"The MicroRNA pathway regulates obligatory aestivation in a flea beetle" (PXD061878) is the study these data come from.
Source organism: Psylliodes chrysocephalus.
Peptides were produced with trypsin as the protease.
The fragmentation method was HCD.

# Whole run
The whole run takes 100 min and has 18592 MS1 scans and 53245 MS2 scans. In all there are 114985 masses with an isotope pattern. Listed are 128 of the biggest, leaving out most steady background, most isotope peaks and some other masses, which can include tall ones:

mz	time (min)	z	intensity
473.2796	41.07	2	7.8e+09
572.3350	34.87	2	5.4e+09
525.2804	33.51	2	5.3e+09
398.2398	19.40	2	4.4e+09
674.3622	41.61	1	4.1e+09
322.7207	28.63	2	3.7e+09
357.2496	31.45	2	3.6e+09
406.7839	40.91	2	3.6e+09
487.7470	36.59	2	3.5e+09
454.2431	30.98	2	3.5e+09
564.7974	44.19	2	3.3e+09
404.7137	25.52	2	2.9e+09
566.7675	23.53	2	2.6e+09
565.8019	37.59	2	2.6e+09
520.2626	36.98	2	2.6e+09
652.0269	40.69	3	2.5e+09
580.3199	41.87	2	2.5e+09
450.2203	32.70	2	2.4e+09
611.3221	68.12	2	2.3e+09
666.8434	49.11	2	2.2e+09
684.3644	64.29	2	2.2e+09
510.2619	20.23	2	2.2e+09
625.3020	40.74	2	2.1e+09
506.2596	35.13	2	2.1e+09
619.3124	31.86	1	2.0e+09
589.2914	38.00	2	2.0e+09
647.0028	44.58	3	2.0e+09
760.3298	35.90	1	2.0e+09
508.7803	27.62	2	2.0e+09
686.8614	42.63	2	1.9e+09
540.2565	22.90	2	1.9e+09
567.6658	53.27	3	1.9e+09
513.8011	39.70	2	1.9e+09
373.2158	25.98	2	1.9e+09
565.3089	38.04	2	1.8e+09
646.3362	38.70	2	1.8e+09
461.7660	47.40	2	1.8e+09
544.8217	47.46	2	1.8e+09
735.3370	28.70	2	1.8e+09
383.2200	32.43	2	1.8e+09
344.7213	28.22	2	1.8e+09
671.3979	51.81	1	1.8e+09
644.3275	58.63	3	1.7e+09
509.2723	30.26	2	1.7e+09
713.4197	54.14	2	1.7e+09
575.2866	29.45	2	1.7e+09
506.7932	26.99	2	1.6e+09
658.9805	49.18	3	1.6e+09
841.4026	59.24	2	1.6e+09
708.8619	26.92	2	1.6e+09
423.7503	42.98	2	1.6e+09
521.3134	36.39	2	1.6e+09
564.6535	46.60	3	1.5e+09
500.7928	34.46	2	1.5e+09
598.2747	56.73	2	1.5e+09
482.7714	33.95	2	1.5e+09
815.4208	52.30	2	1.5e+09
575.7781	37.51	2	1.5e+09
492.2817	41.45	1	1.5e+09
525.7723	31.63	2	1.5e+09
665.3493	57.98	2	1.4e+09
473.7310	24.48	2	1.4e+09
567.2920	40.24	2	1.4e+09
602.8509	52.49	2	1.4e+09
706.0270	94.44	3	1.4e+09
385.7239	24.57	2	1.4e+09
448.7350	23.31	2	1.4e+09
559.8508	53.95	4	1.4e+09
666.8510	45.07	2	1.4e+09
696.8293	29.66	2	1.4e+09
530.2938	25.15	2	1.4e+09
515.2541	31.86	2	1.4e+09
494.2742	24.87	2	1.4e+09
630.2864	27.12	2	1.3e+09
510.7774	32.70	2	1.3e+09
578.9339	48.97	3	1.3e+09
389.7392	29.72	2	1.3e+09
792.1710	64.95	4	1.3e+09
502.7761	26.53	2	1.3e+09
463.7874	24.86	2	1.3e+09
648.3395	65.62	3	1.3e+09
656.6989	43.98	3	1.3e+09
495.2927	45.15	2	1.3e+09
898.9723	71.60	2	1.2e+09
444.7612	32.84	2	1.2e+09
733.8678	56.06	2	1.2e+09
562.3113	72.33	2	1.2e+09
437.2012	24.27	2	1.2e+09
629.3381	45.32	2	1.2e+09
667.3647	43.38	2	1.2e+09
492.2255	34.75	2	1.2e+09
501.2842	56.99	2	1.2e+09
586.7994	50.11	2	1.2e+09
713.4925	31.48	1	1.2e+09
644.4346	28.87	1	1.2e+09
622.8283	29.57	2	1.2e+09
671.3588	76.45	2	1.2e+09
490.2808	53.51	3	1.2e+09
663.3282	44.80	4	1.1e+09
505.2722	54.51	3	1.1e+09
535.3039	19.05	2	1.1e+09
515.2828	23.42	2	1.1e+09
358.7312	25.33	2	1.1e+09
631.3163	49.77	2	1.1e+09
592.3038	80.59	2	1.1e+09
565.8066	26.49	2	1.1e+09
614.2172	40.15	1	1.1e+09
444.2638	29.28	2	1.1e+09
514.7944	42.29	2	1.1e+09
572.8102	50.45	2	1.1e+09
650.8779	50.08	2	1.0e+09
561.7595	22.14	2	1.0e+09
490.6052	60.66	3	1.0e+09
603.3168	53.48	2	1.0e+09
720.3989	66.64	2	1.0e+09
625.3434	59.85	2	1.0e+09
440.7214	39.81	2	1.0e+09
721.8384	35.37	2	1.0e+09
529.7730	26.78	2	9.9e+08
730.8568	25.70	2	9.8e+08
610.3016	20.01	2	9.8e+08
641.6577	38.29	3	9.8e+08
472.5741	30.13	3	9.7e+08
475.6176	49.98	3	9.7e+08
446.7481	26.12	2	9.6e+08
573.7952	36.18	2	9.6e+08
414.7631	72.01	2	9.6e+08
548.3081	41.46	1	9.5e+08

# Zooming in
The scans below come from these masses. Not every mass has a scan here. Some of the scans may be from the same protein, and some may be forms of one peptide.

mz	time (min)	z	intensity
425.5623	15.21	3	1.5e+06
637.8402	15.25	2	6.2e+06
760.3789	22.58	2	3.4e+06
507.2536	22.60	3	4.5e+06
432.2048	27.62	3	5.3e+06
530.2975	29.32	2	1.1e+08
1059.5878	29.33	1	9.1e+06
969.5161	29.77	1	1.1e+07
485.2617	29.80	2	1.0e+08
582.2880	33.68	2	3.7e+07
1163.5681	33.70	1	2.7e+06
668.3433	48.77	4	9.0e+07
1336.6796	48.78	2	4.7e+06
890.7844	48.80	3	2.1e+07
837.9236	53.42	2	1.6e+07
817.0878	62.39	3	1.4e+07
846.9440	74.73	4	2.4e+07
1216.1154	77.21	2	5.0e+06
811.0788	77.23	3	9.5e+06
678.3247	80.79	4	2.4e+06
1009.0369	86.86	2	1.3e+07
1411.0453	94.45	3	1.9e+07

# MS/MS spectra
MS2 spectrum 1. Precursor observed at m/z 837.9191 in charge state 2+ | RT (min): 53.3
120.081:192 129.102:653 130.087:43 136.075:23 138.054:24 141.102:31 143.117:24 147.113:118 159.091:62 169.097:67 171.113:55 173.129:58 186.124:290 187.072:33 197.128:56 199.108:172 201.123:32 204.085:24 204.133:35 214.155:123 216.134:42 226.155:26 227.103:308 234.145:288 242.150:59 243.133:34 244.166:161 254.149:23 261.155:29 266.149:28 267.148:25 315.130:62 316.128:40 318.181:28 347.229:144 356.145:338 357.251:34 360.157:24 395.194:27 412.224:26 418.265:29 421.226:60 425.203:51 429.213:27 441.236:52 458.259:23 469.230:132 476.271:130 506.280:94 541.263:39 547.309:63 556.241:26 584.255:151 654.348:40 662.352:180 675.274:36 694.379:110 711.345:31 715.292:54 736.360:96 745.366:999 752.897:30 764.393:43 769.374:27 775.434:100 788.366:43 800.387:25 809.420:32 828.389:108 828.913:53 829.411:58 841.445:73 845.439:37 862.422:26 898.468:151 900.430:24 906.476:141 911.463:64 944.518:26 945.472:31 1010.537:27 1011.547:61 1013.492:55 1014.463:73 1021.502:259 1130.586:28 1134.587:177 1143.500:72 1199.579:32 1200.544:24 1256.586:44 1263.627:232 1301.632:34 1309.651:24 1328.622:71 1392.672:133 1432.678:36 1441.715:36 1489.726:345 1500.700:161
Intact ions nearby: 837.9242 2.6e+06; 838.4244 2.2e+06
ID: GKPEEIDMLWEISK (90%)
Source protein: NADH dehydrogenase [ubiquinone] flavoprotein 1, mitochondrial (PSYICH_LOCUS5949, A0A9P0GCY7)
Labelled peaks: y1 = 147.11 | y2 = 234.15 | y3 = 347.23 | y4 = 476.27 | y5 = 662.35 | y6 = 775.43 | y7 = 906.48 | y8 = 1021.50 | y9 = 1134.59 | y10 = 1263.63 | y11 = 1392.67 | y12 = 1489.73 | y12^2 = 745.37 | y13^2 = 809.42 | b2 = 186.12 | b4 = 412.22 | b5 = 541.26 | b6 = 654.35 | b7 = 769.37 | b9 = 1013.49 | b10 = 1199.58 | b11 = 1328.62 | b12 = 1441.72 | y1-H2O = 129.10 | y1-NH3 = 130.09 | y2-H2O = 216.13 | y4-H2O = 458.26 | y12-H2O^2 = 736.36 | b2-NH3 = 169.10 | b3-NH3 = 266.15 | b4-NH3 = 395.19 | prec-H2O^2 = 828.91 | prec-NH3^2 = 829.41 | internal IS-CO = 173.13 | internal PE-CO = 199.11 | internal IS = 201.12 | internal KP = 226.16 | internal PE = 227.10 | internal EI = 243.13 | internal WE = 316.13 | internal PEE = 356.15 | internal IDM = 360.16 | internal LWE = 429.21 | internal PEEI = 469.23 | internal PEEID = 584.26 | Imm-W = 159.09

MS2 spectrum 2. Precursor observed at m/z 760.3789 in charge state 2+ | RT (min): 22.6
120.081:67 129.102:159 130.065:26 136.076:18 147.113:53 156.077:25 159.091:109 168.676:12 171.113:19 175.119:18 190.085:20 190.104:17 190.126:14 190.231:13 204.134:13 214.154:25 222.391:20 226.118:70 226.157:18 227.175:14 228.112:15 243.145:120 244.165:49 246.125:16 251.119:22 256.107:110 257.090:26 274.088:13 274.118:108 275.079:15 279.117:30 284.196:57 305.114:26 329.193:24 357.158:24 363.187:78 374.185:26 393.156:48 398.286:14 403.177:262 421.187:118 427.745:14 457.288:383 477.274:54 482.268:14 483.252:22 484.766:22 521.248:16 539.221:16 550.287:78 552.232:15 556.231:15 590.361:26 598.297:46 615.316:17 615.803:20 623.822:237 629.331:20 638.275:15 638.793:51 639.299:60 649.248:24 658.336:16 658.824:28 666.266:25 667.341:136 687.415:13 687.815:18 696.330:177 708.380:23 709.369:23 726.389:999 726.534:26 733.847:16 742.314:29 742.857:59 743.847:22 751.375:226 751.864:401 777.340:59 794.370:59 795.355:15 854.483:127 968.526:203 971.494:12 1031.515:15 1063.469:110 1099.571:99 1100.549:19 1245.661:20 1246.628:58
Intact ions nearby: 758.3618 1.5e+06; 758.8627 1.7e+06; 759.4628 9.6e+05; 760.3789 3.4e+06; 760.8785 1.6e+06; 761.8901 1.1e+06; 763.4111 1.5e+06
ID: WSFMNKPGDGRPK (99%)
Source protein: NADH dehydrogenase [ubiquinone] flavoprotein 1, mitochondrial (PSYICH_LOCUS5949, A0A9P0GCY7)
Labelled peaks: y1 = 147.11 | y2 = 244.17 | y4 = 457.29 | y6 = 629.33 | y7 = 726.39 | y8 = 854.48 | y8^2 = 427.75 | y9 = 968.53 | y9^2 = 484.77 | y10 = 1099.57 | y10^2 = 550.29 | y11 = 1246.63 | y11^2 = 623.82 | y12^2 = 667.34 | b2 = 274.12 | b3 = 421.19 | b4 = 552.23 | b5 = 666.27 | b6 = 794.37 | b9 = 1063.47 | b11^2 = 638.79 | y1-H2O = 129.10 | y2-H2O = 226.16 | y7-H2O = 708.38 | y7-NH3 = 709.37 | y11-NH3^2 = 615.32 | y12-H2O^2 = 658.34 | y12-NH3^2 = 658.82 | b2-H2O = 256.11 | b3-H2O = 403.18 | b5-NH3 = 649.25 | b6-NH3 = 777.34 | a2 = 246.13 | a5 = 638.28 | prec-H2O^2 = 751.38 | prec-NH3^2 = 751.86 | internal NK = 243.15 | internal FM-CO = 251.12 | internal FM = 279.12 | internal MNK = 374.19 | internal FMN = 393.16 | Imm-F = 120.08 | Imm-W = 159.09 | b11^2 M+1 = 639.30

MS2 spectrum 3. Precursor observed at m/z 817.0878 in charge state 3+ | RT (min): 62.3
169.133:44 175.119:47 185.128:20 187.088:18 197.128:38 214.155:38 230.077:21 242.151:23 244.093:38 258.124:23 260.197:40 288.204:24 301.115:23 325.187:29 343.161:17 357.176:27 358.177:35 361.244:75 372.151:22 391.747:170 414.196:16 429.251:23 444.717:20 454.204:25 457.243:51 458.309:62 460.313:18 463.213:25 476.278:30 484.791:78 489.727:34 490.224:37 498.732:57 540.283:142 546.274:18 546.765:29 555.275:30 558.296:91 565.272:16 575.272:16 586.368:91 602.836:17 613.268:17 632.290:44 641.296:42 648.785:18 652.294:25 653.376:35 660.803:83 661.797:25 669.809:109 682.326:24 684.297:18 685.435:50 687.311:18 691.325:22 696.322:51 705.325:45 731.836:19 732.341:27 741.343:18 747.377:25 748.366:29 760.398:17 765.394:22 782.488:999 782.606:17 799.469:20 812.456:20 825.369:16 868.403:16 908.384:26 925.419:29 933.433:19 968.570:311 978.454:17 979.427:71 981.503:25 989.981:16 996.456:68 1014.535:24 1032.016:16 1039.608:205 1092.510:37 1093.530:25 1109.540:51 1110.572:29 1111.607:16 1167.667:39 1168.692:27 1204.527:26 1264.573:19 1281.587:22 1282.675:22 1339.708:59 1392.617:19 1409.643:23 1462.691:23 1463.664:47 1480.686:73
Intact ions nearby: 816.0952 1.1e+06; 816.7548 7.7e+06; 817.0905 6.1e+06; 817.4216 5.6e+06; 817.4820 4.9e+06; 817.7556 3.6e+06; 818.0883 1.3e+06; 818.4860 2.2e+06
ID: QIEGHSIC[+57.0215]ALGDGAAWPVQGLIR with an M+1 precursor (99%)
Source protein: NADH dehydrogenase [ubiquinone] flavoprotein 1, mitochondrial (PSYICH_LOCUS5949, A0A9P0GCY7)
Labelled peaks: y1 = 175.12 | y2 = 288.20 | y4 = 458.31 | y5 = 586.37 | y6 = 685.44 | y7 = 782.49 | y7^2 = 391.75 | y8 = 968.57 | y8^2 = 484.79 | y9 = 1039.61 | y11 = 1167.67 | y12 = 1282.68 | y13 = 1339.71 | b2 = 242.15 | b5 = 565.27 | b7 = 765.39 | b8 = 925.42 | b8^2 = 463.21 | b9 = 996.46 | b9^2 = 498.73 | b10 = 1109.54 | b10^2 = 555.28 | b12 = 1281.59 | b12^2 = 641.30 | b13^2 = 669.81 | b14 = 1409.64 | b14^2 = 705.33 | b15 = 1480.69 | y8-NH3^2 = 476.28 | b7-H2O = 747.38 | b7-NH3 = 748.37 | b8-NH3 = 908.38 | b8-H2O^2 = 454.20 | b9-H2O = 978.45 | b9-NH3 = 979.43 | b9-H2O^2 = 489.73 | b9-NH3^2 = 490.22 | b10-NH3 = 1092.51 | b10-H2O^2 = 546.27 | b10-NH3^2 = 546.77 | b11-NH3^2 = 575.27 | b12-NH3 = 1264.57 | b12-H2O^2 = 632.29 | b13-H2O^2 = 660.80 | b14-NH3 = 1392.62 | b14-H2O^2 = 696.32 | b15-H2O = 1462.69 | b15-NH3 = 1463.66 | b15-H2O^2 = 731.84 | b15-NH3^2 = 732.34 | b16-NH3^2 = 825.37 | a2 = 214.16 | internal PV-CO = 169.13 | internal AL = 185.13 | internal PV = 197.13 | internal GDG = 230.08 | internal DGA = 244.09 | internal AW = 258.12 | internal GDGA = 301.12 | internal PVQ = 325.19 | internal LGDG = 343.16 | internal ALGD = 357.18

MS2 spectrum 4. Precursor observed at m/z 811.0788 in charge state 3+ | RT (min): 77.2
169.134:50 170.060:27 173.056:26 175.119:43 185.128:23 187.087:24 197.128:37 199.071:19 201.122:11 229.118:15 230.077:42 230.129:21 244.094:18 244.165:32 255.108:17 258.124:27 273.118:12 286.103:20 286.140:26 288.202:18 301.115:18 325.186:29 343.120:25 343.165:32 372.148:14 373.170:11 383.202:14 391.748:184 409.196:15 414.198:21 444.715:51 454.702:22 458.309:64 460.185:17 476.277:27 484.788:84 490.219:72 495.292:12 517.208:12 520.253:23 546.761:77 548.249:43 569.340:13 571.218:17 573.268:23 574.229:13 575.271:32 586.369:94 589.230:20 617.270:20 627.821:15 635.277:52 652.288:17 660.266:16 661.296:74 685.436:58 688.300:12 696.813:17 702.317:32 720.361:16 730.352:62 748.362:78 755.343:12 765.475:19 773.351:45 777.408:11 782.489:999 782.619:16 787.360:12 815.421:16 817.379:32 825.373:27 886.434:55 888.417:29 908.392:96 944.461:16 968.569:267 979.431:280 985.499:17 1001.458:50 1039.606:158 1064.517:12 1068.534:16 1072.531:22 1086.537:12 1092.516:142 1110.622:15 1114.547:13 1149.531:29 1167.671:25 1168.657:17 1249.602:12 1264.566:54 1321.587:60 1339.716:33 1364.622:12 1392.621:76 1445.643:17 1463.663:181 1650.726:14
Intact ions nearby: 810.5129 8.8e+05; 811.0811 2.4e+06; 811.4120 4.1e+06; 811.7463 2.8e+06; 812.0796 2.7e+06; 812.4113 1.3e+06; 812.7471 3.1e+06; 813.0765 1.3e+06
ID: [-17.0265]-QIEGHSIC[+57.0215]ALGDGAAWPVQGLIR (99%)
Source protein: NADH dehydrogenase [ubiquinone] flavoprotein 1, mitochondrial (PSYICH_LOCUS5949, A0A9P0GCY7)
Labelled peaks: y1 = 175.12 | y2 = 288.20 | y4 = 458.31 | y5 = 586.37 | y6 = 685.44 | y7 = 782.49 | y7^2 = 391.75 | y8 = 968.57 | y8^2 = 484.79 | y9 = 1039.61 | y11 = 1167.67 | y13 = 1339.72 | b5 = 548.25 | b6 = 635.28 | b7 = 748.36 | b8 = 908.39 | b8^2 = 454.70 | b9 = 979.43 | b9^2 = 490.22 | b10 = 1092.52 | b10^2 = 546.76 | b11 = 1149.53 | b11^2 = 575.27 | b12 = 1264.57 | b13 = 1321.59 | b13^2 = 661.30 | b14 = 1392.62 | b14^2 = 696.81 | b15 = 1463.66 | b16^2 = 825.37 | y5-NH3 = 569.34 | y8-NH3^2 = 476.28 | b6-H2O = 617.27 | b7-H2O = 730.35 | b13-H2O^2 = 652.29 | b14-NH3^2 = 688.30 | b15-H2O = 1445.64 | a2 = 197.13 | a5 = 520.25 | a10 = 1064.52 | a14 = 1364.62 | internal GD = 173.06 | internal AL = 185.13 | internal SI = 201.12 | internal GDG = 230.08 | internal AW-CO = 230.13 | internal DGA = 244.09 | internal AW = 258.12 | internal LGD = 286.14 | internal GDGA = 301.12 | internal PVQ = 325.19 | internal PVQGL = 495.29

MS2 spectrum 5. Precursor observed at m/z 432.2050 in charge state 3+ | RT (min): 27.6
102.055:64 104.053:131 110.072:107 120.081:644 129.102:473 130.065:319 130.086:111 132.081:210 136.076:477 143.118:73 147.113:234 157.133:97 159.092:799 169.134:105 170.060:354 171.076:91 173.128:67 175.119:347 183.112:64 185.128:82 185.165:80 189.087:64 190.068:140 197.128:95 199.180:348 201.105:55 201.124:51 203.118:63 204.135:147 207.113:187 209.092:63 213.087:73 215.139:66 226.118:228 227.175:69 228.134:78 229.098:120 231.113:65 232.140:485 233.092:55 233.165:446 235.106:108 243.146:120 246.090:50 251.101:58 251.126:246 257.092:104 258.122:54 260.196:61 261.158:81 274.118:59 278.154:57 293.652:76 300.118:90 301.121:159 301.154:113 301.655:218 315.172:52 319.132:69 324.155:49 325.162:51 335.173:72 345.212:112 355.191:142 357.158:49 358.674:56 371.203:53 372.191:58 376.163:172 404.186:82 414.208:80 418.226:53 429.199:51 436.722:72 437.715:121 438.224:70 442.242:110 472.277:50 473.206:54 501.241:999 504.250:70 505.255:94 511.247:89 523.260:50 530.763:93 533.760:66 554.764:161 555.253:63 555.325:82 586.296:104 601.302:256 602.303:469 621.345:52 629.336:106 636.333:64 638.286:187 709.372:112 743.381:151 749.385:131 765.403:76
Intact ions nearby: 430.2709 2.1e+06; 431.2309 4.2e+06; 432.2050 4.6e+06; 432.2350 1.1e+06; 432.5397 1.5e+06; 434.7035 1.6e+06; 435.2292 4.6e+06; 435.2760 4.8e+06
Against scan 2, the neutral mass is about 225.15 Da lighter. Shared peaks include that scan's b2. Shifted by that mass, divided by the ion's charge: scan 2's y4 to 232.14 (y2 here), y6 to 404.19 (y4 here), y7 to 501.24 (y5 here), y8 to 629.34 (y6 here), y8^2 to 315.17 (y6^2 here).
ID: WSFMNKPGDGR (99%)
Source protein: NADH dehydrogenase [ubiquinone] flavoprotein 1, mitochondrial (PSYICH_LOCUS5949, A0A9P0GCY7)
Labelled peaks: y1 = 175.12 | y2 = 232.14 | y4 = 404.19 | y5 = 501.24 | y5^2 = 251.13 | y6 = 629.34 | y6^2 = 315.17 | y7 = 743.38 | y7^2 = 372.19 | y8^2 = 437.72 | y9^2 = 511.25 | y10^2 = 554.76 | b2 = 274.12 | y8-NH3^2 = 429.20 | Imm-M = 104.05 | Imm-F = 120.08 | Imm-W = 159.09

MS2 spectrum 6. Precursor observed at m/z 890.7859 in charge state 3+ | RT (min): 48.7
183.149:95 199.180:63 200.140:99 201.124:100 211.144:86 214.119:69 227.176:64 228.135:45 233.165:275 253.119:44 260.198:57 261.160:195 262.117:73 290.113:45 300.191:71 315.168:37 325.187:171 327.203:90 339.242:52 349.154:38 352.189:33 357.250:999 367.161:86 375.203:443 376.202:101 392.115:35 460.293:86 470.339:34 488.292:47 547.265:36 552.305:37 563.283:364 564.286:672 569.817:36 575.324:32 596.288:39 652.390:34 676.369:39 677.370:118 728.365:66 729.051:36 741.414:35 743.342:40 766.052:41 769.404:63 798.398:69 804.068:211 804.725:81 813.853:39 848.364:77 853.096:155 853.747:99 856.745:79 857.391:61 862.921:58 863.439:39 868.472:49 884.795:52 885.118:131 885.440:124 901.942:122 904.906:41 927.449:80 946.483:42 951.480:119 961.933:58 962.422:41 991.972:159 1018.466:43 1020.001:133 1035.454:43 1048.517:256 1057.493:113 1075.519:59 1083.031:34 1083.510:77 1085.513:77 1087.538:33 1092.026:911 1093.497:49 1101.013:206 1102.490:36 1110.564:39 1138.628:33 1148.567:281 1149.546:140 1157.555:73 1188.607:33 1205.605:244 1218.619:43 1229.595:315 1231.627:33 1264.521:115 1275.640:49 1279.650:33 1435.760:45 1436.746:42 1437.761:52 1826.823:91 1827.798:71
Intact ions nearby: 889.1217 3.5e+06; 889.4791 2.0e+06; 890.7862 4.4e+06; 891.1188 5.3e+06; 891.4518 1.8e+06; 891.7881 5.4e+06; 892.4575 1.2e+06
ID: LFNISGHVNRPC[+57.0215]TVEEEMSIPLK (99%)
Source protein: NADH dehydrogenase [ubiquinone] flavoprotein 1, mitochondrial (PSYICH_LOCUS5949, A0A9P0GCY7)
Labelled peaks: y2 = 260.20 | y3 = 357.25 | y4 = 470.34 | y8 = 946.48 | y9 = 1075.52 | y11 = 1275.64 | y15^2 = 901.94 | y16^2 = 951.48 | y17^2 = 1020.00 | y18^2 = 1048.52 | y19^2 = 1092.03 | y20^2 = 1148.57 | y20^3 = 766.05 | y21^2 = 1205.61 | y21^3 = 804.07 | b2 = 261.16 | b3 = 375.20 | b4 = 488.29 | b5 = 575.32 | b7 = 769.40 | b8 = 868.47 | b10 = 1138.63 | b10^2 = 569.82 | b14^2 = 798.40 | b15^2 = 862.92 | b16^2 = 927.45 | b17^2 = 991.97 | b18^2 = 1057.49 | b19^2 = 1101.01 | b20^2 = 1157.56 | y3-H2O = 339.24 | y19-H2O^2 = 1083.03 | y19-NH3^2 = 1083.51 | b7-H2O^2 = 376.20 | b11-NH3 = 1218.62 | a2 = 233.17 | a4 = 460.29 | prec-H2O^3 = 884.80 | prec-NH3^3 = 885.12 | internal IP-CO = 183.15 | internal NI-CO = 200.14 | internal IS = 201.12 | internal IP = 211.14 | internal VN = 214.12 | internal NI = 228.14 | internal FN = 262.12 | internal NIS = 315.17

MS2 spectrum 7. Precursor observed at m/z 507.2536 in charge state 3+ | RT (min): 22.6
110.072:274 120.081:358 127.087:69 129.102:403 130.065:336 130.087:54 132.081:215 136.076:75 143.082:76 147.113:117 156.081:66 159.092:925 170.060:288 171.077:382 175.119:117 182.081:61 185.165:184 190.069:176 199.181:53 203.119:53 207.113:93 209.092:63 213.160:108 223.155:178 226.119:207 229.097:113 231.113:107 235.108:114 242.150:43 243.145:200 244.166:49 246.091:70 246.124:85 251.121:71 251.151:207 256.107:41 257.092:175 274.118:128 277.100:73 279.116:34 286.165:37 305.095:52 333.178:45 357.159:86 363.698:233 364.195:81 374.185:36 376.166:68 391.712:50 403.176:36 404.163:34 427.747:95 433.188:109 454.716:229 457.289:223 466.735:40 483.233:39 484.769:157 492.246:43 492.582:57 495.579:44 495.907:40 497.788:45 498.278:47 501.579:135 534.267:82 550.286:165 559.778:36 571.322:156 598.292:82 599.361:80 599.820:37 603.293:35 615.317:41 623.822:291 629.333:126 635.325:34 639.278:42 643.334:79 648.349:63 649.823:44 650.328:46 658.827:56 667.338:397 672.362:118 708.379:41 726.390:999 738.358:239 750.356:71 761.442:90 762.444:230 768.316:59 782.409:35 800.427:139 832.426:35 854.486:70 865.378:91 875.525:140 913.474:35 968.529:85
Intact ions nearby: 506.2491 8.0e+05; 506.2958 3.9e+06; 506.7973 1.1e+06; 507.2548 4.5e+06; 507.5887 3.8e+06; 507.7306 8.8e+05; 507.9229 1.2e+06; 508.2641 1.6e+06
Same neutral mass as scan 2, in a different charge state and at about the same time. The peaks in common include that scan's y7, y8, y8^2, y9, y9^2, y10^2, y11^2 and y12^2.
ID: WSFMNKPGDGRPK (99%)
Source protein: NADH dehydrogenase [ubiquinone] flavoprotein 1, mitochondrial (PSYICH_LOCUS5949, A0A9P0GCY7)
Labelled peaks: y1 = 147.11 | y2 = 244.17 | y4 = 457.29 | y6 = 629.33 | y7 = 726.39 | y7^2 = 363.70 | y8 = 854.49 | y8^2 = 427.75 | y9 = 968.53 | y9^2 = 484.77 | y10^2 = 550.29 | y11^2 = 623.82 | y12^2 = 667.34 | b2 = 274.12 | y1-H2O = 129.10 | y1-NH3 = 130.09 | y7-H2O = 708.38 | y12-NH3^2 = 658.83 | b2-H2O = 256.11 | b3-H2O = 403.18 | a2 = 246.12 | prec-NH3^3 = 501.58 | internal MNK = 374.19 | internal PGDGR = 483.23 | Imm-F = 120.08 | Imm-W = 159.09

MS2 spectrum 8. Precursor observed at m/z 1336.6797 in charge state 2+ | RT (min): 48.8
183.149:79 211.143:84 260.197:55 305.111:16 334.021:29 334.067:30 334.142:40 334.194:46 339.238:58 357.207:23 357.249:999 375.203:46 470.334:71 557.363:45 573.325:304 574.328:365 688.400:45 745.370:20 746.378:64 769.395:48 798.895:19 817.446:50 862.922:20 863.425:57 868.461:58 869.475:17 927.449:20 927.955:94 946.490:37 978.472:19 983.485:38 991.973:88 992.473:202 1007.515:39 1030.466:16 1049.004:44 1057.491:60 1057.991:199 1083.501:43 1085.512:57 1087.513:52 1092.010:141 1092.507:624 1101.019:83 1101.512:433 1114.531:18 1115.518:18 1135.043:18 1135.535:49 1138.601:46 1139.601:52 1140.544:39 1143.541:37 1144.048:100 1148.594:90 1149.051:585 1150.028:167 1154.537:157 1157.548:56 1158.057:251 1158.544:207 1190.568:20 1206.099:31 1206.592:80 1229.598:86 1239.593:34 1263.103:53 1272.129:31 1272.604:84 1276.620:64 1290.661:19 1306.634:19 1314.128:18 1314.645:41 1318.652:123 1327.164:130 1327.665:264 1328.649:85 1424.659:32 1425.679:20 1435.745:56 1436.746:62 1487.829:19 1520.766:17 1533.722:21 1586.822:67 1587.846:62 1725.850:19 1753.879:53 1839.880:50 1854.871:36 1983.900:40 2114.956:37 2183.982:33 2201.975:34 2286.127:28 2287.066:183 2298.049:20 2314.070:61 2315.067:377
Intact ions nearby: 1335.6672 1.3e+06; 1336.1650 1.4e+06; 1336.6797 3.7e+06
ID: LFNISGHVN[+0.9840]RPC[+57.0215]TVEEEMSIPLK with an M+1 precursor (90%)
Source protein: NADH dehydrogenase [ubiquinone] flavoprotein 1, mitochondrial (PSYICH_LOCUS5949, A0A9P0GCY7)
Labelled peaks: y2 = 260.20 | y3 = 357.25 | y4 = 470.33 | y5 = 557.36 | y6 = 688.40 | y7 = 817.45 | y8 = 946.49 | y18^2 = 1049.00 | y19^2 = 1092.51 | y20^2 = 1149.05 | y21^2 = 1206.10 | b3 = 375.20 | b7 = 769.40 | b8 = 868.46 | b9 = 983.49 | b10 = 1139.60 | b14^2 = 798.90 | b15 = 1725.85 | b15^2 = 863.43 | b16 = 1854.87 | b16^2 = 927.96 | b17 = 1983.90 | b17^2 = 992.47 | b18 = 2114.96 | b18^2 = 1057.99 | b19 = 2201.98 | b19^2 = 1101.51 | b20 = 2315.07 | b20^2 = 1158.06 | b21^2 = 1206.59 | b22^2 = 1263.10 | y3-H2O = 339.24 | y19-H2O^2 = 1083.50 | y20-NH3^2 = 1140.54 | b19-H2O = 2183.98 | b20-NH3 = 2298.05 | a20 = 2287.07 | prec-H2O^2 = 1327.16 | prec-NH3^2 = 1327.67 | internal IP-CO = 183.15 | internal IP = 211.14

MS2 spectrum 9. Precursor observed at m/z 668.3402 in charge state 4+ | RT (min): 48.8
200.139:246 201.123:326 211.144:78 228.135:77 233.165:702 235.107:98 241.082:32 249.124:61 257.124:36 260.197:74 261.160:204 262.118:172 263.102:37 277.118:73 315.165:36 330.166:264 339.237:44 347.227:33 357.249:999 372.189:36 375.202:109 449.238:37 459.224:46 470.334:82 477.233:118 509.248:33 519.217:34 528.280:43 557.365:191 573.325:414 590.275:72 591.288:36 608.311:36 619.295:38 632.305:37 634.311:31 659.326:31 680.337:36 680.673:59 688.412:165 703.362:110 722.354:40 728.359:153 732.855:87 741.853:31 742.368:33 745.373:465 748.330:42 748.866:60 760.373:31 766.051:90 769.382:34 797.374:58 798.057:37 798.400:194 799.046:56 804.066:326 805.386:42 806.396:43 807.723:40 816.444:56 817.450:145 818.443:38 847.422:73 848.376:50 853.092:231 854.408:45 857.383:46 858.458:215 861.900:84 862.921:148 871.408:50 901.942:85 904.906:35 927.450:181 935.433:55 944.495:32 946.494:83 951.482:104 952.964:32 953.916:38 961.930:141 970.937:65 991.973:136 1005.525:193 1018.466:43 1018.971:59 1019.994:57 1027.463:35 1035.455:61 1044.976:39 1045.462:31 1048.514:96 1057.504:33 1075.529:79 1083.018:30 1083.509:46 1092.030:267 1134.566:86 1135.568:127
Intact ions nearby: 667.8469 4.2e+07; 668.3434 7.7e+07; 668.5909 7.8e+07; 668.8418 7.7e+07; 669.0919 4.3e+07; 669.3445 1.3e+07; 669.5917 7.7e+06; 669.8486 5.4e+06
The same neutral mass as scan 6, in a different charge state and at about the same time. Shared peaks include that scan's y9, y15^2, y16^2, y17^2, y18^2, y19^2, y20^3 and y21^3.
ID: LFNISGHVNRPC[+57.0215]TVEEEMSIPLK (99%)
Source protein: NADH dehydrogenase [ubiquinone] flavoprotein 1, mitochondrial (PSYICH_LOCUS5949, A0A9P0GCY7)
Labelled peaks: y2 = 260.20 | y3 = 357.25 | y4 = 470.33 | y5 = 557.37 | y6 = 688.41 | y7 = 817.45 | y8 = 946.49 | y9 = 1075.53 | y15^2 = 901.94 | y16^2 = 951.48 | y17^2 = 1019.99 | y17^3 = 680.34 | y18^2 = 1048.51 | y19^2 = 1092.03 | y19^3 = 728.36 | y20^3 = 766.05 | y21^3 = 804.07 | y22^3 = 853.09 | b2 = 261.16 | b3 = 375.20 | b13^2 = 748.87 | b14^2 = 798.40 | b15^2 = 862.92 | b16^2 = 927.45 | b17^2 = 991.97 | b18^2 = 1057.50 | y3-H2O = 339.24 | y19-H2O^2 = 1083.02 | y19-NH3^2 = 1083.51 | b15-NH3^2 = 854.41 | a2 = 233.17 | internal NI-CO = 200.14 | internal IP = 211.14 | internal NI = 228.14 | internal FN = 262.12 | internal NIS = 315.17 | internal NISG = 372.19 | y17^3 M+1 = 680.67
Likely interfering peptide: SLEFLGDPETVK/2 at m/z 667.85, with b2 = 201.12 | b3 = 330.17 | y3 = 347.23 | b4 = 477.23 | y5 = 573.33 | y7 = 745.37 | y8 = 858.46 | y9 = 1005.53 | y10 = 1134.57

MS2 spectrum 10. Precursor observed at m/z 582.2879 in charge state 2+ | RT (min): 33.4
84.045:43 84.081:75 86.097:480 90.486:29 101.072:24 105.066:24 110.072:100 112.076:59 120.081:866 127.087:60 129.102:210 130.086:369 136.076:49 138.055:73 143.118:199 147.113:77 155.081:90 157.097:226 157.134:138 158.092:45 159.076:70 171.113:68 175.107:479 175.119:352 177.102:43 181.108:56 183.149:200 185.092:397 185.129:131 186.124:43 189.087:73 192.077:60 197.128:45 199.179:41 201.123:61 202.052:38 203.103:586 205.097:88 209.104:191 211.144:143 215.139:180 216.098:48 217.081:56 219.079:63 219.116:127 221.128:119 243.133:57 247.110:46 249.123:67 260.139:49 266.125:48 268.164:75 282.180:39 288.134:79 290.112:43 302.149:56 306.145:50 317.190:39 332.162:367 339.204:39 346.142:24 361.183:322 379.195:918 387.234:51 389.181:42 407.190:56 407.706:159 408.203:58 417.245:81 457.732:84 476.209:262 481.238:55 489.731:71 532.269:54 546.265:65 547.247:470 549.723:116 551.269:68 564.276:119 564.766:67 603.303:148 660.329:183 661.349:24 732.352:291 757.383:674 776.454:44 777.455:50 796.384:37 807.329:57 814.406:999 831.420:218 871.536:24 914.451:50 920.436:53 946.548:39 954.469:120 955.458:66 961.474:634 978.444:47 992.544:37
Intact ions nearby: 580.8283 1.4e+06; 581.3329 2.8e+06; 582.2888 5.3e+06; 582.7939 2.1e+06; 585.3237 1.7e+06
ID: TTFGPLADADR (99%)
Source protein: NADH dehydrogenase [ubiquinone] flavoprotein 1, mitochondrial (PSYICH_LOCUS5949, A0A9P0GCY7)
Labelled peaks: y1 = 175.12 | y3 = 361.18 | y4 = 476.21 | y5 = 547.25 | y6 = 660.33 | y7 = 757.38 | y7^2 = 379.20 | y8 = 814.41 | y8^2 = 407.71 | y9 = 961.47 | y9^2 = 481.24 | b2 = 203.10 | b4 = 407.19 | y1-NH3 = 158.09 | b2-H2O = 185.09 | b3-H2O = 332.16 | b4-H2O = 389.18 | a2 = 175.11 | internal GP-CO = 127.09 | internal GP = 155.08 | internal FG-CO = 177.10 | internal PL-CO = 183.15 | internal FG = 205.10 | internal PL = 211.14 | internal TF-CO = 221.13 | internal TF = 249.12 | internal GPL = 268.16 | internal PLA = 282.18 | internal TFG-H2O = 288.13 | internal FGP = 302.15 | internal TFG = 306.15 | internal GPLA = 339.20 | Imm-L/I = 86.10 | Imm-F = 120.08
Likely interfering peptide: LAM[+15.9949]VEADLER/2 at m/z 581.79, with b2 = 185.13 | y3 = 417.25 | y4 = 532.27 | y6 = 732.35 | y7 = 831.42

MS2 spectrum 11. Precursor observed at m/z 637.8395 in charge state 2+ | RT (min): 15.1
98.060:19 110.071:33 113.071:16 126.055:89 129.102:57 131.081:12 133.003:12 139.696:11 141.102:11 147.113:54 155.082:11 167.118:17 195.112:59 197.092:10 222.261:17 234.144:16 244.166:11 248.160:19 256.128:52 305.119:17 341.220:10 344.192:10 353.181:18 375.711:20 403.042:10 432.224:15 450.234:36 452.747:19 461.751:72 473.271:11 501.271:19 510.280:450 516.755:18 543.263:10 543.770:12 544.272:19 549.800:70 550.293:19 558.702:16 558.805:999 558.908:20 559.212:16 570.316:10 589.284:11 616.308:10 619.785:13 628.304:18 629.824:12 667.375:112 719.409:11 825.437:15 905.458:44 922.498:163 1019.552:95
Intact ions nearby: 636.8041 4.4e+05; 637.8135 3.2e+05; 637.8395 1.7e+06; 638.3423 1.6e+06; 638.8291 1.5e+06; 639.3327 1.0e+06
ID: SAPPPGTPPPQTK (99%)
Source protein: NADH dehydrogenase [ubiquinone] flavoprotein 1, mitochondrial (PSYICH_LOCUS5949, A0A9P0GCY7)
Labelled peaks: y1 = 147.11 | y2 = 248.16 | y4 = 473.27 | y5 = 570.32 | y6 = 667.38 | y8 = 825.44 | y9 = 922.50 | y9^2 = 461.75 | y10 = 1019.55 | y10^2 = 510.28 | y11^2 = 558.81 | b3 = 256.13 | b4 = 353.18 | b5 = 450.23 | y1-H2O = 129.10 | y7-H2O^2 = 375.71 | y9-H2O^2 = 452.75 | y10-H2O^2 = 501.27 | y11-H2O^2 = 549.80 | y11-NH3^2 = 550.29 | b5-H2O = 432.22 | a2 = 131.08 | internal PG = 155.08 | internal PP-CO = 167.12 | internal PP = 195.11

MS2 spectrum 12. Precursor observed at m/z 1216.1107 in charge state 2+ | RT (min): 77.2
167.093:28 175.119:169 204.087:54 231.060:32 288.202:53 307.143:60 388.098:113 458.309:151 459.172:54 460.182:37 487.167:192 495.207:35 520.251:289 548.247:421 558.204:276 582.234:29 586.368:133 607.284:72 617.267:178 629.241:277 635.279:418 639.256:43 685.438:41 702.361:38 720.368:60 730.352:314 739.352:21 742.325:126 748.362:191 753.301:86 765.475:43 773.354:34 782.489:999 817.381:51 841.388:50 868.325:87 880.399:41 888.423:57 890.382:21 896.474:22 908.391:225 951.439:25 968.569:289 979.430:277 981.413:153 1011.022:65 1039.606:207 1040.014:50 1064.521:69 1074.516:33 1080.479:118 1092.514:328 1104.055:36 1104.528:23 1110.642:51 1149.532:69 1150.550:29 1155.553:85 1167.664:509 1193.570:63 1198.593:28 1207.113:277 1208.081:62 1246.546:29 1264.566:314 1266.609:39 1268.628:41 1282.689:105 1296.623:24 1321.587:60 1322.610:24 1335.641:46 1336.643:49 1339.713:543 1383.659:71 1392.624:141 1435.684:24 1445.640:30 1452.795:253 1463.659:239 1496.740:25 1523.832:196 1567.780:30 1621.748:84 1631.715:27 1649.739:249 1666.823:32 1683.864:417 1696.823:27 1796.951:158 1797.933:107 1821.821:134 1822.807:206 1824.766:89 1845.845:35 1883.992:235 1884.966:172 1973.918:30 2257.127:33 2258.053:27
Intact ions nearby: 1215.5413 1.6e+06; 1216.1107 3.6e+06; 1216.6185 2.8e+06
Same neutral mass as scan 4, at another charge and at about the same time. Shared peaks include that scan's y4, y5, y6, y7, y8, y9, y11 and y13.
ID: [-17.0265]-QIEGHSIC[+57.0215]ALGDGAAWPVQGLIR (99%)
Source protein: NADH dehydrogenase [ubiquinone] flavoprotein 1, mitochondrial (PSYICH_LOCUS5949, A0A9P0GCY7)
Labelled peaks: y1 = 175.12 | y2 = 288.20 | y4 = 458.31 | y5 = 586.37 | y6 = 685.44 | y7 = 782.49 | y8 = 968.57 | y9 = 1039.61 | y10 = 1110.64 | y11 = 1167.66 | y12 = 1282.69 | y13 = 1339.71 | y14 = 1452.80 | y15 = 1523.83 | y16 = 1683.86 | y17 = 1796.95 | y18 = 1883.99 | y19^2 = 1011.02 | y21^2 = 1104.06 | b5 = 548.25 | b6 = 635.28 | b7 = 748.36 | b8 = 908.39 | b9 = 979.43 | b10 = 1092.51 | b11 = 1149.53 | b12 = 1264.57 | b13 = 1321.59 | b14 = 1392.62 | b15 = 1463.66 | b16 = 1649.74 | b18 = 1845.85 | b19 = 1973.92 | b22 = 2257.13 | y16-NH3 = 1666.82 | b6-H2O = 617.27 | b7-H2O = 730.35 | b8-H2O = 890.38 | b12-H2O = 1246.55 | b15-H2O = 1445.64 | b16-H2O = 1631.72 | a5 = 520.25 | a6 = 607.28 | a7 = 720.37 | a8 = 880.40 | a9 = 951.44 | a10 = 1064.52 | a16 = 1621.75 | prec-H2O^2 = 1207.11

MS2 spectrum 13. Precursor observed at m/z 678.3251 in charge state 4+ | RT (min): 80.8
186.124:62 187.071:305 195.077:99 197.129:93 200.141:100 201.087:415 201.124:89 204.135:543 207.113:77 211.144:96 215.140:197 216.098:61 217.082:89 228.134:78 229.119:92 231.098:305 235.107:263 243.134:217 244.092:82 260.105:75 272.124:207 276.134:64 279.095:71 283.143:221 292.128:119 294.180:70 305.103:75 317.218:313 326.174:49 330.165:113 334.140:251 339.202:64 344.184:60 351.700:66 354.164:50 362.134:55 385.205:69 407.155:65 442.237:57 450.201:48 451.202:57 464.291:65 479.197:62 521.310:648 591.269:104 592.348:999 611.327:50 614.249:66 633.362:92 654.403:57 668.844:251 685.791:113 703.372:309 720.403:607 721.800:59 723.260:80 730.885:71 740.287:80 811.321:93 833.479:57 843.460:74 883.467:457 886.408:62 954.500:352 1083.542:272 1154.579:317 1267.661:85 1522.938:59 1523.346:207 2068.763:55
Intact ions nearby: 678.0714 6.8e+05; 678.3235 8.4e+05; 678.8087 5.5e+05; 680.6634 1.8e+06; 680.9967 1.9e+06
ID: GEFYNEASNMQVAIAEAYQAGFLGK with an M+2 precursor (98%)
Source protein: NADH dehydrogenase [ubiquinone] flavoprotein 1, mitochondrial (PSYICH_LOCUS5949, A0A9P0GCY7)
Labelled peaks: y2 = 204.14 | y3 = 317.22 | y4 = 464.29 | y5 = 521.31 | y6 = 592.35 | y7 = 720.40 | y8 = 883.47 | y8^2 = 442.24 | y9 = 954.50 | y10 = 1083.54 | y11 = 1154.58 | y12 = 1267.66 | b2 = 187.07 | b3 = 334.14 | b6 = 740.29 | b7 = 811.32 | y2-H2O = 186.12 | y7-NH3 = 703.37 | b4-H2O = 479.20 | b6-NH3 = 723.26 | internal QV-CO = 200.14 | internal EA = 201.09 | internal AY-CO = 207.11 | internal NE-CO = 216.10 | internal QV = 228.13 | internal AY = 235.11 | internal NE = 244.09 | internal MQ = 260.11 | internal AEA = 272.12 | internal AGF = 276.13 | internal YQ = 292.13 | internal AIAE = 385.21 | internal YNE = 407.16

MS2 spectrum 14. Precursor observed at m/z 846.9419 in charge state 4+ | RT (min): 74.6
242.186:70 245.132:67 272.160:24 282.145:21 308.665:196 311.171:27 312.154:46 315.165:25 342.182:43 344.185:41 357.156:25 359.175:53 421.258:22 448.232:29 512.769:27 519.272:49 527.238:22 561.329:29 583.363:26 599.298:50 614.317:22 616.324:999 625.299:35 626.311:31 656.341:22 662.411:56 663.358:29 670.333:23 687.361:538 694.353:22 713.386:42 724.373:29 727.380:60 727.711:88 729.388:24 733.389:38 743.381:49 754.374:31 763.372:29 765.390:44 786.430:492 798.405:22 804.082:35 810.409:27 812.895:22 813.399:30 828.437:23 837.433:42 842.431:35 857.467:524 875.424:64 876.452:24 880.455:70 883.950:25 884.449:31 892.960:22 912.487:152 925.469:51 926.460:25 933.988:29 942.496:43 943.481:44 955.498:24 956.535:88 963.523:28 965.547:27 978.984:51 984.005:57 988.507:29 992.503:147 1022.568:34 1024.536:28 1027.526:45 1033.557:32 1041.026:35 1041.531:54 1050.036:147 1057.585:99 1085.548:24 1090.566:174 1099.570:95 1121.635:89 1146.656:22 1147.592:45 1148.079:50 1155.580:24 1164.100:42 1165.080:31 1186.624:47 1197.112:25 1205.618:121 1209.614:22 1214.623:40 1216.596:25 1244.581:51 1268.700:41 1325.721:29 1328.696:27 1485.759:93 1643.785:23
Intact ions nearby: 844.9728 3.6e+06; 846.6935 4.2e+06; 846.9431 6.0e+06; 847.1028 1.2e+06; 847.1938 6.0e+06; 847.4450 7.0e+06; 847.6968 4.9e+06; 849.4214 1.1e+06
ID: LKPPFPADVGVFGC[+57.0215]PTTVTNVETVAVAPAIC[+57.0215]R with an M+1 precursor (99%)
Source protein: NADH dehydrogenase [ubiquinone] flavoprotein 1, mitochondrial (PSYICH_LOCUS5949, A0A9P0GCY7)
Labelled peaks: y3 = 448.23 | y4 = 519.27 | y5 = 616.32 | y5^2 = 308.67 | y6 = 687.36 | y6^2 = 344.19 | y7 = 786.43 | y8 = 857.47 | y9 = 956.54 | y10 = 1057.59 | y11 = 1186.62 | b2 = 242.19 | b5 = 583.36 | b9 = 965.55 | b10 = 1022.57 | b11 = 1121.64 | b12 = 1268.70 | b13 = 1325.72 | b14 = 1485.76 | b14^2 = 743.38 | b16^2 = 842.43 | b17^2 = 892.96 | b18^2 = 942.50 | b20^2 = 1050.04 | b21^2 = 1099.57 | b22^2 = 1164.10 | b23^2 = 1214.62 | y5-NH3 = 599.30 | y6-NH3 = 670.33 | b17-H2O^2 = 883.95 | b17-NH3^2 = 884.45 | b19-H2O^2 = 984.01 | b20-H2O^2 = 1041.03 | b20-NH3^2 = 1041.53 | b21-H2O^2 = 1090.57 | b22-NH3^2 = 1155.58 | b23-H2O^2 = 1205.62 | internal TVA = 272.16 | internal VTN = 315.17 | internal PPF = 342.18 | internal PTTVTN = 614.32 | internal PPFPAD = 625.30

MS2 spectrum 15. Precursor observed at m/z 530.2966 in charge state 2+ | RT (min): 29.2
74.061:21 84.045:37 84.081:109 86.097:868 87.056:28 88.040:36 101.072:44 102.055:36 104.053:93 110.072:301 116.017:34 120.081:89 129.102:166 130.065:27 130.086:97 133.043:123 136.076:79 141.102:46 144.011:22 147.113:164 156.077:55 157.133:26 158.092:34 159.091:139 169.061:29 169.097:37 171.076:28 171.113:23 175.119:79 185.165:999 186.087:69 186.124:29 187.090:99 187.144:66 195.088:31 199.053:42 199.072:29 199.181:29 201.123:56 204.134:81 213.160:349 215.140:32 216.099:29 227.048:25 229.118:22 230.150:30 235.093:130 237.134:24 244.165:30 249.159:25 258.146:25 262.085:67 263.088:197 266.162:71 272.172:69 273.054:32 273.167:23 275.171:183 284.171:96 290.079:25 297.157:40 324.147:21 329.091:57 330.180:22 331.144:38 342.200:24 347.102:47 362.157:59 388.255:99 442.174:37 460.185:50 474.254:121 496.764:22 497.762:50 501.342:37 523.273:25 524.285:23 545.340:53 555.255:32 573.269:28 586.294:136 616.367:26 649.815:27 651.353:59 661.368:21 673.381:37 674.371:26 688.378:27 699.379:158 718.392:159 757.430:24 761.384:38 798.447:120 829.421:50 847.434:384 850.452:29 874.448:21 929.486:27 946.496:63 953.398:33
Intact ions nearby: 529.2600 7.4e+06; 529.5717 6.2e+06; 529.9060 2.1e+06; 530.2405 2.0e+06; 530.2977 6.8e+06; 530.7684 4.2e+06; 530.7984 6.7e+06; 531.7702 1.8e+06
ID: LVEGC[+57.0215]LIAGK (99%)
Source protein: NADH dehydrogenase [ubiquinone] flavoprotein 1, mitochondrial (PSYICH_LOCUS5949, A0A9P0GCY7)
Labelled peaks: y1 = 147.11 | y2 = 204.13 | y3 = 275.17 | y4 = 388.26 | y5 = 501.34 | y6 = 661.37 | y7 = 718.39 | y8 = 847.43 | y9 = 946.50 | b2 = 213.16 | b3 = 342.20 | y1-H2O = 129.10 | y1-NH3 = 130.09 | y2-H2O = 186.12 | y3-NH3 = 258.15 | y8-H2O = 829.42 | a2 = 185.17 | internal VE-CO = 201.12 | internal VE = 229.12 | internal EGC[+57.0215]-H2O = 329.09 | internal GC[+57.0215]L = 331.14 | internal EGC[+57.0215] = 347.10 | internal EGC[+57.0215]L = 460.19 | Imm-E-H2O = 84.05 | Imm-K-NH3 = 84.08 | Imm-L/I = 86.10 | Imm-E = 102.06 | Imm-C(cam) = 133.04

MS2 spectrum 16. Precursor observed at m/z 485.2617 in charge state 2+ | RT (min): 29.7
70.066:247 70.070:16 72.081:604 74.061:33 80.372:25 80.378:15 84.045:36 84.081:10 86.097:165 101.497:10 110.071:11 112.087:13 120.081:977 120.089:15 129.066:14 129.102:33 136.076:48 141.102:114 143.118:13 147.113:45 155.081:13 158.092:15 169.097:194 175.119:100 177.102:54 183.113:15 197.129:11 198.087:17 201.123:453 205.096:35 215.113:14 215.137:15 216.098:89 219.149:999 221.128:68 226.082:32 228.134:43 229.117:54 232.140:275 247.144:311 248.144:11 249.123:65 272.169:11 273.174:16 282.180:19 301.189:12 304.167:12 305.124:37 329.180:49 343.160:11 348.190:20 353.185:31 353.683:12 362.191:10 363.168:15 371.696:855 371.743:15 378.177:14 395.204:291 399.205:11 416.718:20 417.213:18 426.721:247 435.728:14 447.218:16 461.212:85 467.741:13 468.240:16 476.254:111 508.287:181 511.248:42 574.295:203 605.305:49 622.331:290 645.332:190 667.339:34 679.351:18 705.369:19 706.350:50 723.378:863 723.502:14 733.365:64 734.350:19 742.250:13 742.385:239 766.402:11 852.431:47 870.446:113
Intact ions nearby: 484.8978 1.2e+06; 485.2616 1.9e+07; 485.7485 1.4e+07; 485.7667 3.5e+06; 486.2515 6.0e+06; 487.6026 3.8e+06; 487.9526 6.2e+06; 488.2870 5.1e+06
ID: VFTNLYGR (99%)
Source protein: NADH dehydrogenase [ubiquinone] flavoprotein 1, mitochondrial (PSYICH_LOCUS5949, A0A9P0GCY7)
Labelled peaks: y1 = 175.12 | y2 = 232.14 | y3 = 395.20 | y4 = 508.29 | y5 = 622.33 | y6 = 723.38 | y6^2 = 362.19 | y7 = 870.45 | y7^2 = 435.73 | b2 = 247.14 | b3 = 348.19 | y1-NH3 = 158.09 | y2-NH3 = 215.11 | y3-NH3 = 378.18 | y5-NH3 = 605.31 | y6-H2O = 705.37 | y6-NH3 = 706.35 | y6-H2O^2 = 353.19 | y6-NH3^2 = 353.68 | y7-H2O = 852.43 | y7-H2O^2 = 426.72 | a2 = 219.15 | prec-H2O^2 = 476.25 | internal TN-H2O = 198.09 | internal TN = 216.10 | internal FT-CO = 221.13 | internal NL = 228.13 | internal FT = 249.12 | internal TNL = 329.18 | internal FTN = 363.17 | Imm-V = 72.08 | Imm-T = 74.06 | Imm-L/I = 86.10 | Imm-R-NH3 = 112.09 | Imm-F = 120.08 | Imm-Y = 136.08

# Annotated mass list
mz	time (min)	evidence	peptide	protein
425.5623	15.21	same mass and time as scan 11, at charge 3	SAPPPGTPPPQTK	NADH dehydrogenase [ubiquinone] flavoprotein 1, mitochondrial (A0A9P0GCY7)
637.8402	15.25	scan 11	SAPPPGTPPPQTK	NADH dehydrogenase [ubiquinone] flavoprotein 1, mitochondrial (A0A9P0GCY7)
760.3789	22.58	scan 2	WSFMNKPGDGRPK	NADH dehydrogenase [ubiquinone] flavoprotein 1, mitochondrial (A0A9P0GCY7)
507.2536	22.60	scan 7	WSFMNKPGDGRPK	NADH dehydrogenase [ubiquinone] flavoprotein 1, mitochondrial (A0A9P0GCY7)
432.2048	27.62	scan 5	WSFMNKPGDGR	NADH dehydrogenase [ubiquinone] flavoprotein 1, mitochondrial (A0A9P0GCY7)
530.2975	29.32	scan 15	LVEGC[+57.0215]LIAGK	NADH dehydrogenase [ubiquinone] flavoprotein 1, mitochondrial (A0A9P0GCY7)
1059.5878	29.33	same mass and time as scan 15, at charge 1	LVEGC[+57.0215]LIAGK	NADH dehydrogenase [ubiquinone] flavoprotein 1, mitochondrial (A0A9P0GCY7)
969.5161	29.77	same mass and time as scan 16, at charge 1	VFTNLYGR	NADH dehydrogenase [ubiquinone] flavoprotein 1, mitochondrial (A0A9P0GCY7)
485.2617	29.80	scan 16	VFTNLYGR	NADH dehydrogenase [ubiquinone] flavoprotein 1, mitochondrial (A0A9P0GCY7)
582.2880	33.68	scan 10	TTFGPLADADR	NADH dehydrogenase [ubiquinone] flavoprotein 1, mitochondrial (A0A9P0GCY7)
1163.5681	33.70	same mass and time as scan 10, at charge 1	TTFGPLADADR	NADH dehydrogenase [ubiquinone] flavoprotein 1, mitochondrial (A0A9P0GCY7)
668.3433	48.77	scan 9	LFNISGHVNRPC[+57.0215]TVEEEMSIPLK	NADH dehydrogenase [ubiquinone] flavoprotein 1, mitochondrial (A0A9P0GCY7)
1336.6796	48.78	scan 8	LFNISGHVN[+0.9840]RPC[+57.0215]TVEEEMSIPLK with an M+1 precursor	NADH dehydrogenase [ubiquinone] flavoprotein 1, mitochondrial (A0A9P0GCY7)
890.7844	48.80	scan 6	LFNISGHVNRPC[+57.0215]TVEEEMSIPLK	NADH dehydrogenase [ubiquinone] flavoprotein 1, mitochondrial (A0A9P0GCY7)
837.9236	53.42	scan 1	GKPEEIDMLWEISK	NADH dehydrogenase [ubiquinone] flavoprotein 1, mitochondrial (A0A9P0GCY7)
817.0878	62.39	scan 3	QIEGHSIC[+57.0215]ALGDGAAWPVQGLIR with an M+1 precursor	NADH dehydrogenase [ubiquinone] flavoprotein 1, mitochondrial (A0A9P0GCY7)
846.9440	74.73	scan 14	LKPPFPADVGVFGC[+57.0215]PTTVTNVETVAVAPAIC[+57.0215]R with an M+1 precursor	NADH dehydrogenase [ubiquinone] flavoprotein 1, mitochondrial (A0A9P0GCY7)
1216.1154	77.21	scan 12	[-17.0265]-QIEGHSIC[+57.0215]ALGDGAAWPVQGLIR	NADH dehydrogenase [ubiquinone] flavoprotein 1, mitochondrial (A0A9P0GCY7)
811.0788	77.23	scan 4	[-17.0265]-QIEGHSIC[+57.0215]ALGDGAAWPVQGLIR	NADH dehydrogenase [ubiquinone] flavoprotein 1, mitochondrial (A0A9P0GCY7)
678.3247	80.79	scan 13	GEFYNEASNMQVAIAEAYQAGFLGK with an M+2 precursor	NADH dehydrogenase [ubiquinone] flavoprotein 1, mitochondrial (A0A9P0GCY7)
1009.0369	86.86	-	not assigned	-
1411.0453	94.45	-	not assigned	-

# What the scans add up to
- Scans 1, 2, 3, 4, 5, 6, 7, 8, 9, 10, 11, 12, 13, 14, 15 and 16: 11 peptides of NADH dehydrogenase [ubiquinone] flavoprotein 1, mitochondrial (PSYICH_LOCUS5949, A0A9P0GCY7). These scans cover residues 32-63, 114-126, 153-162, 175-199, 240-271, 290-312 and 419-455 of its 475 residues.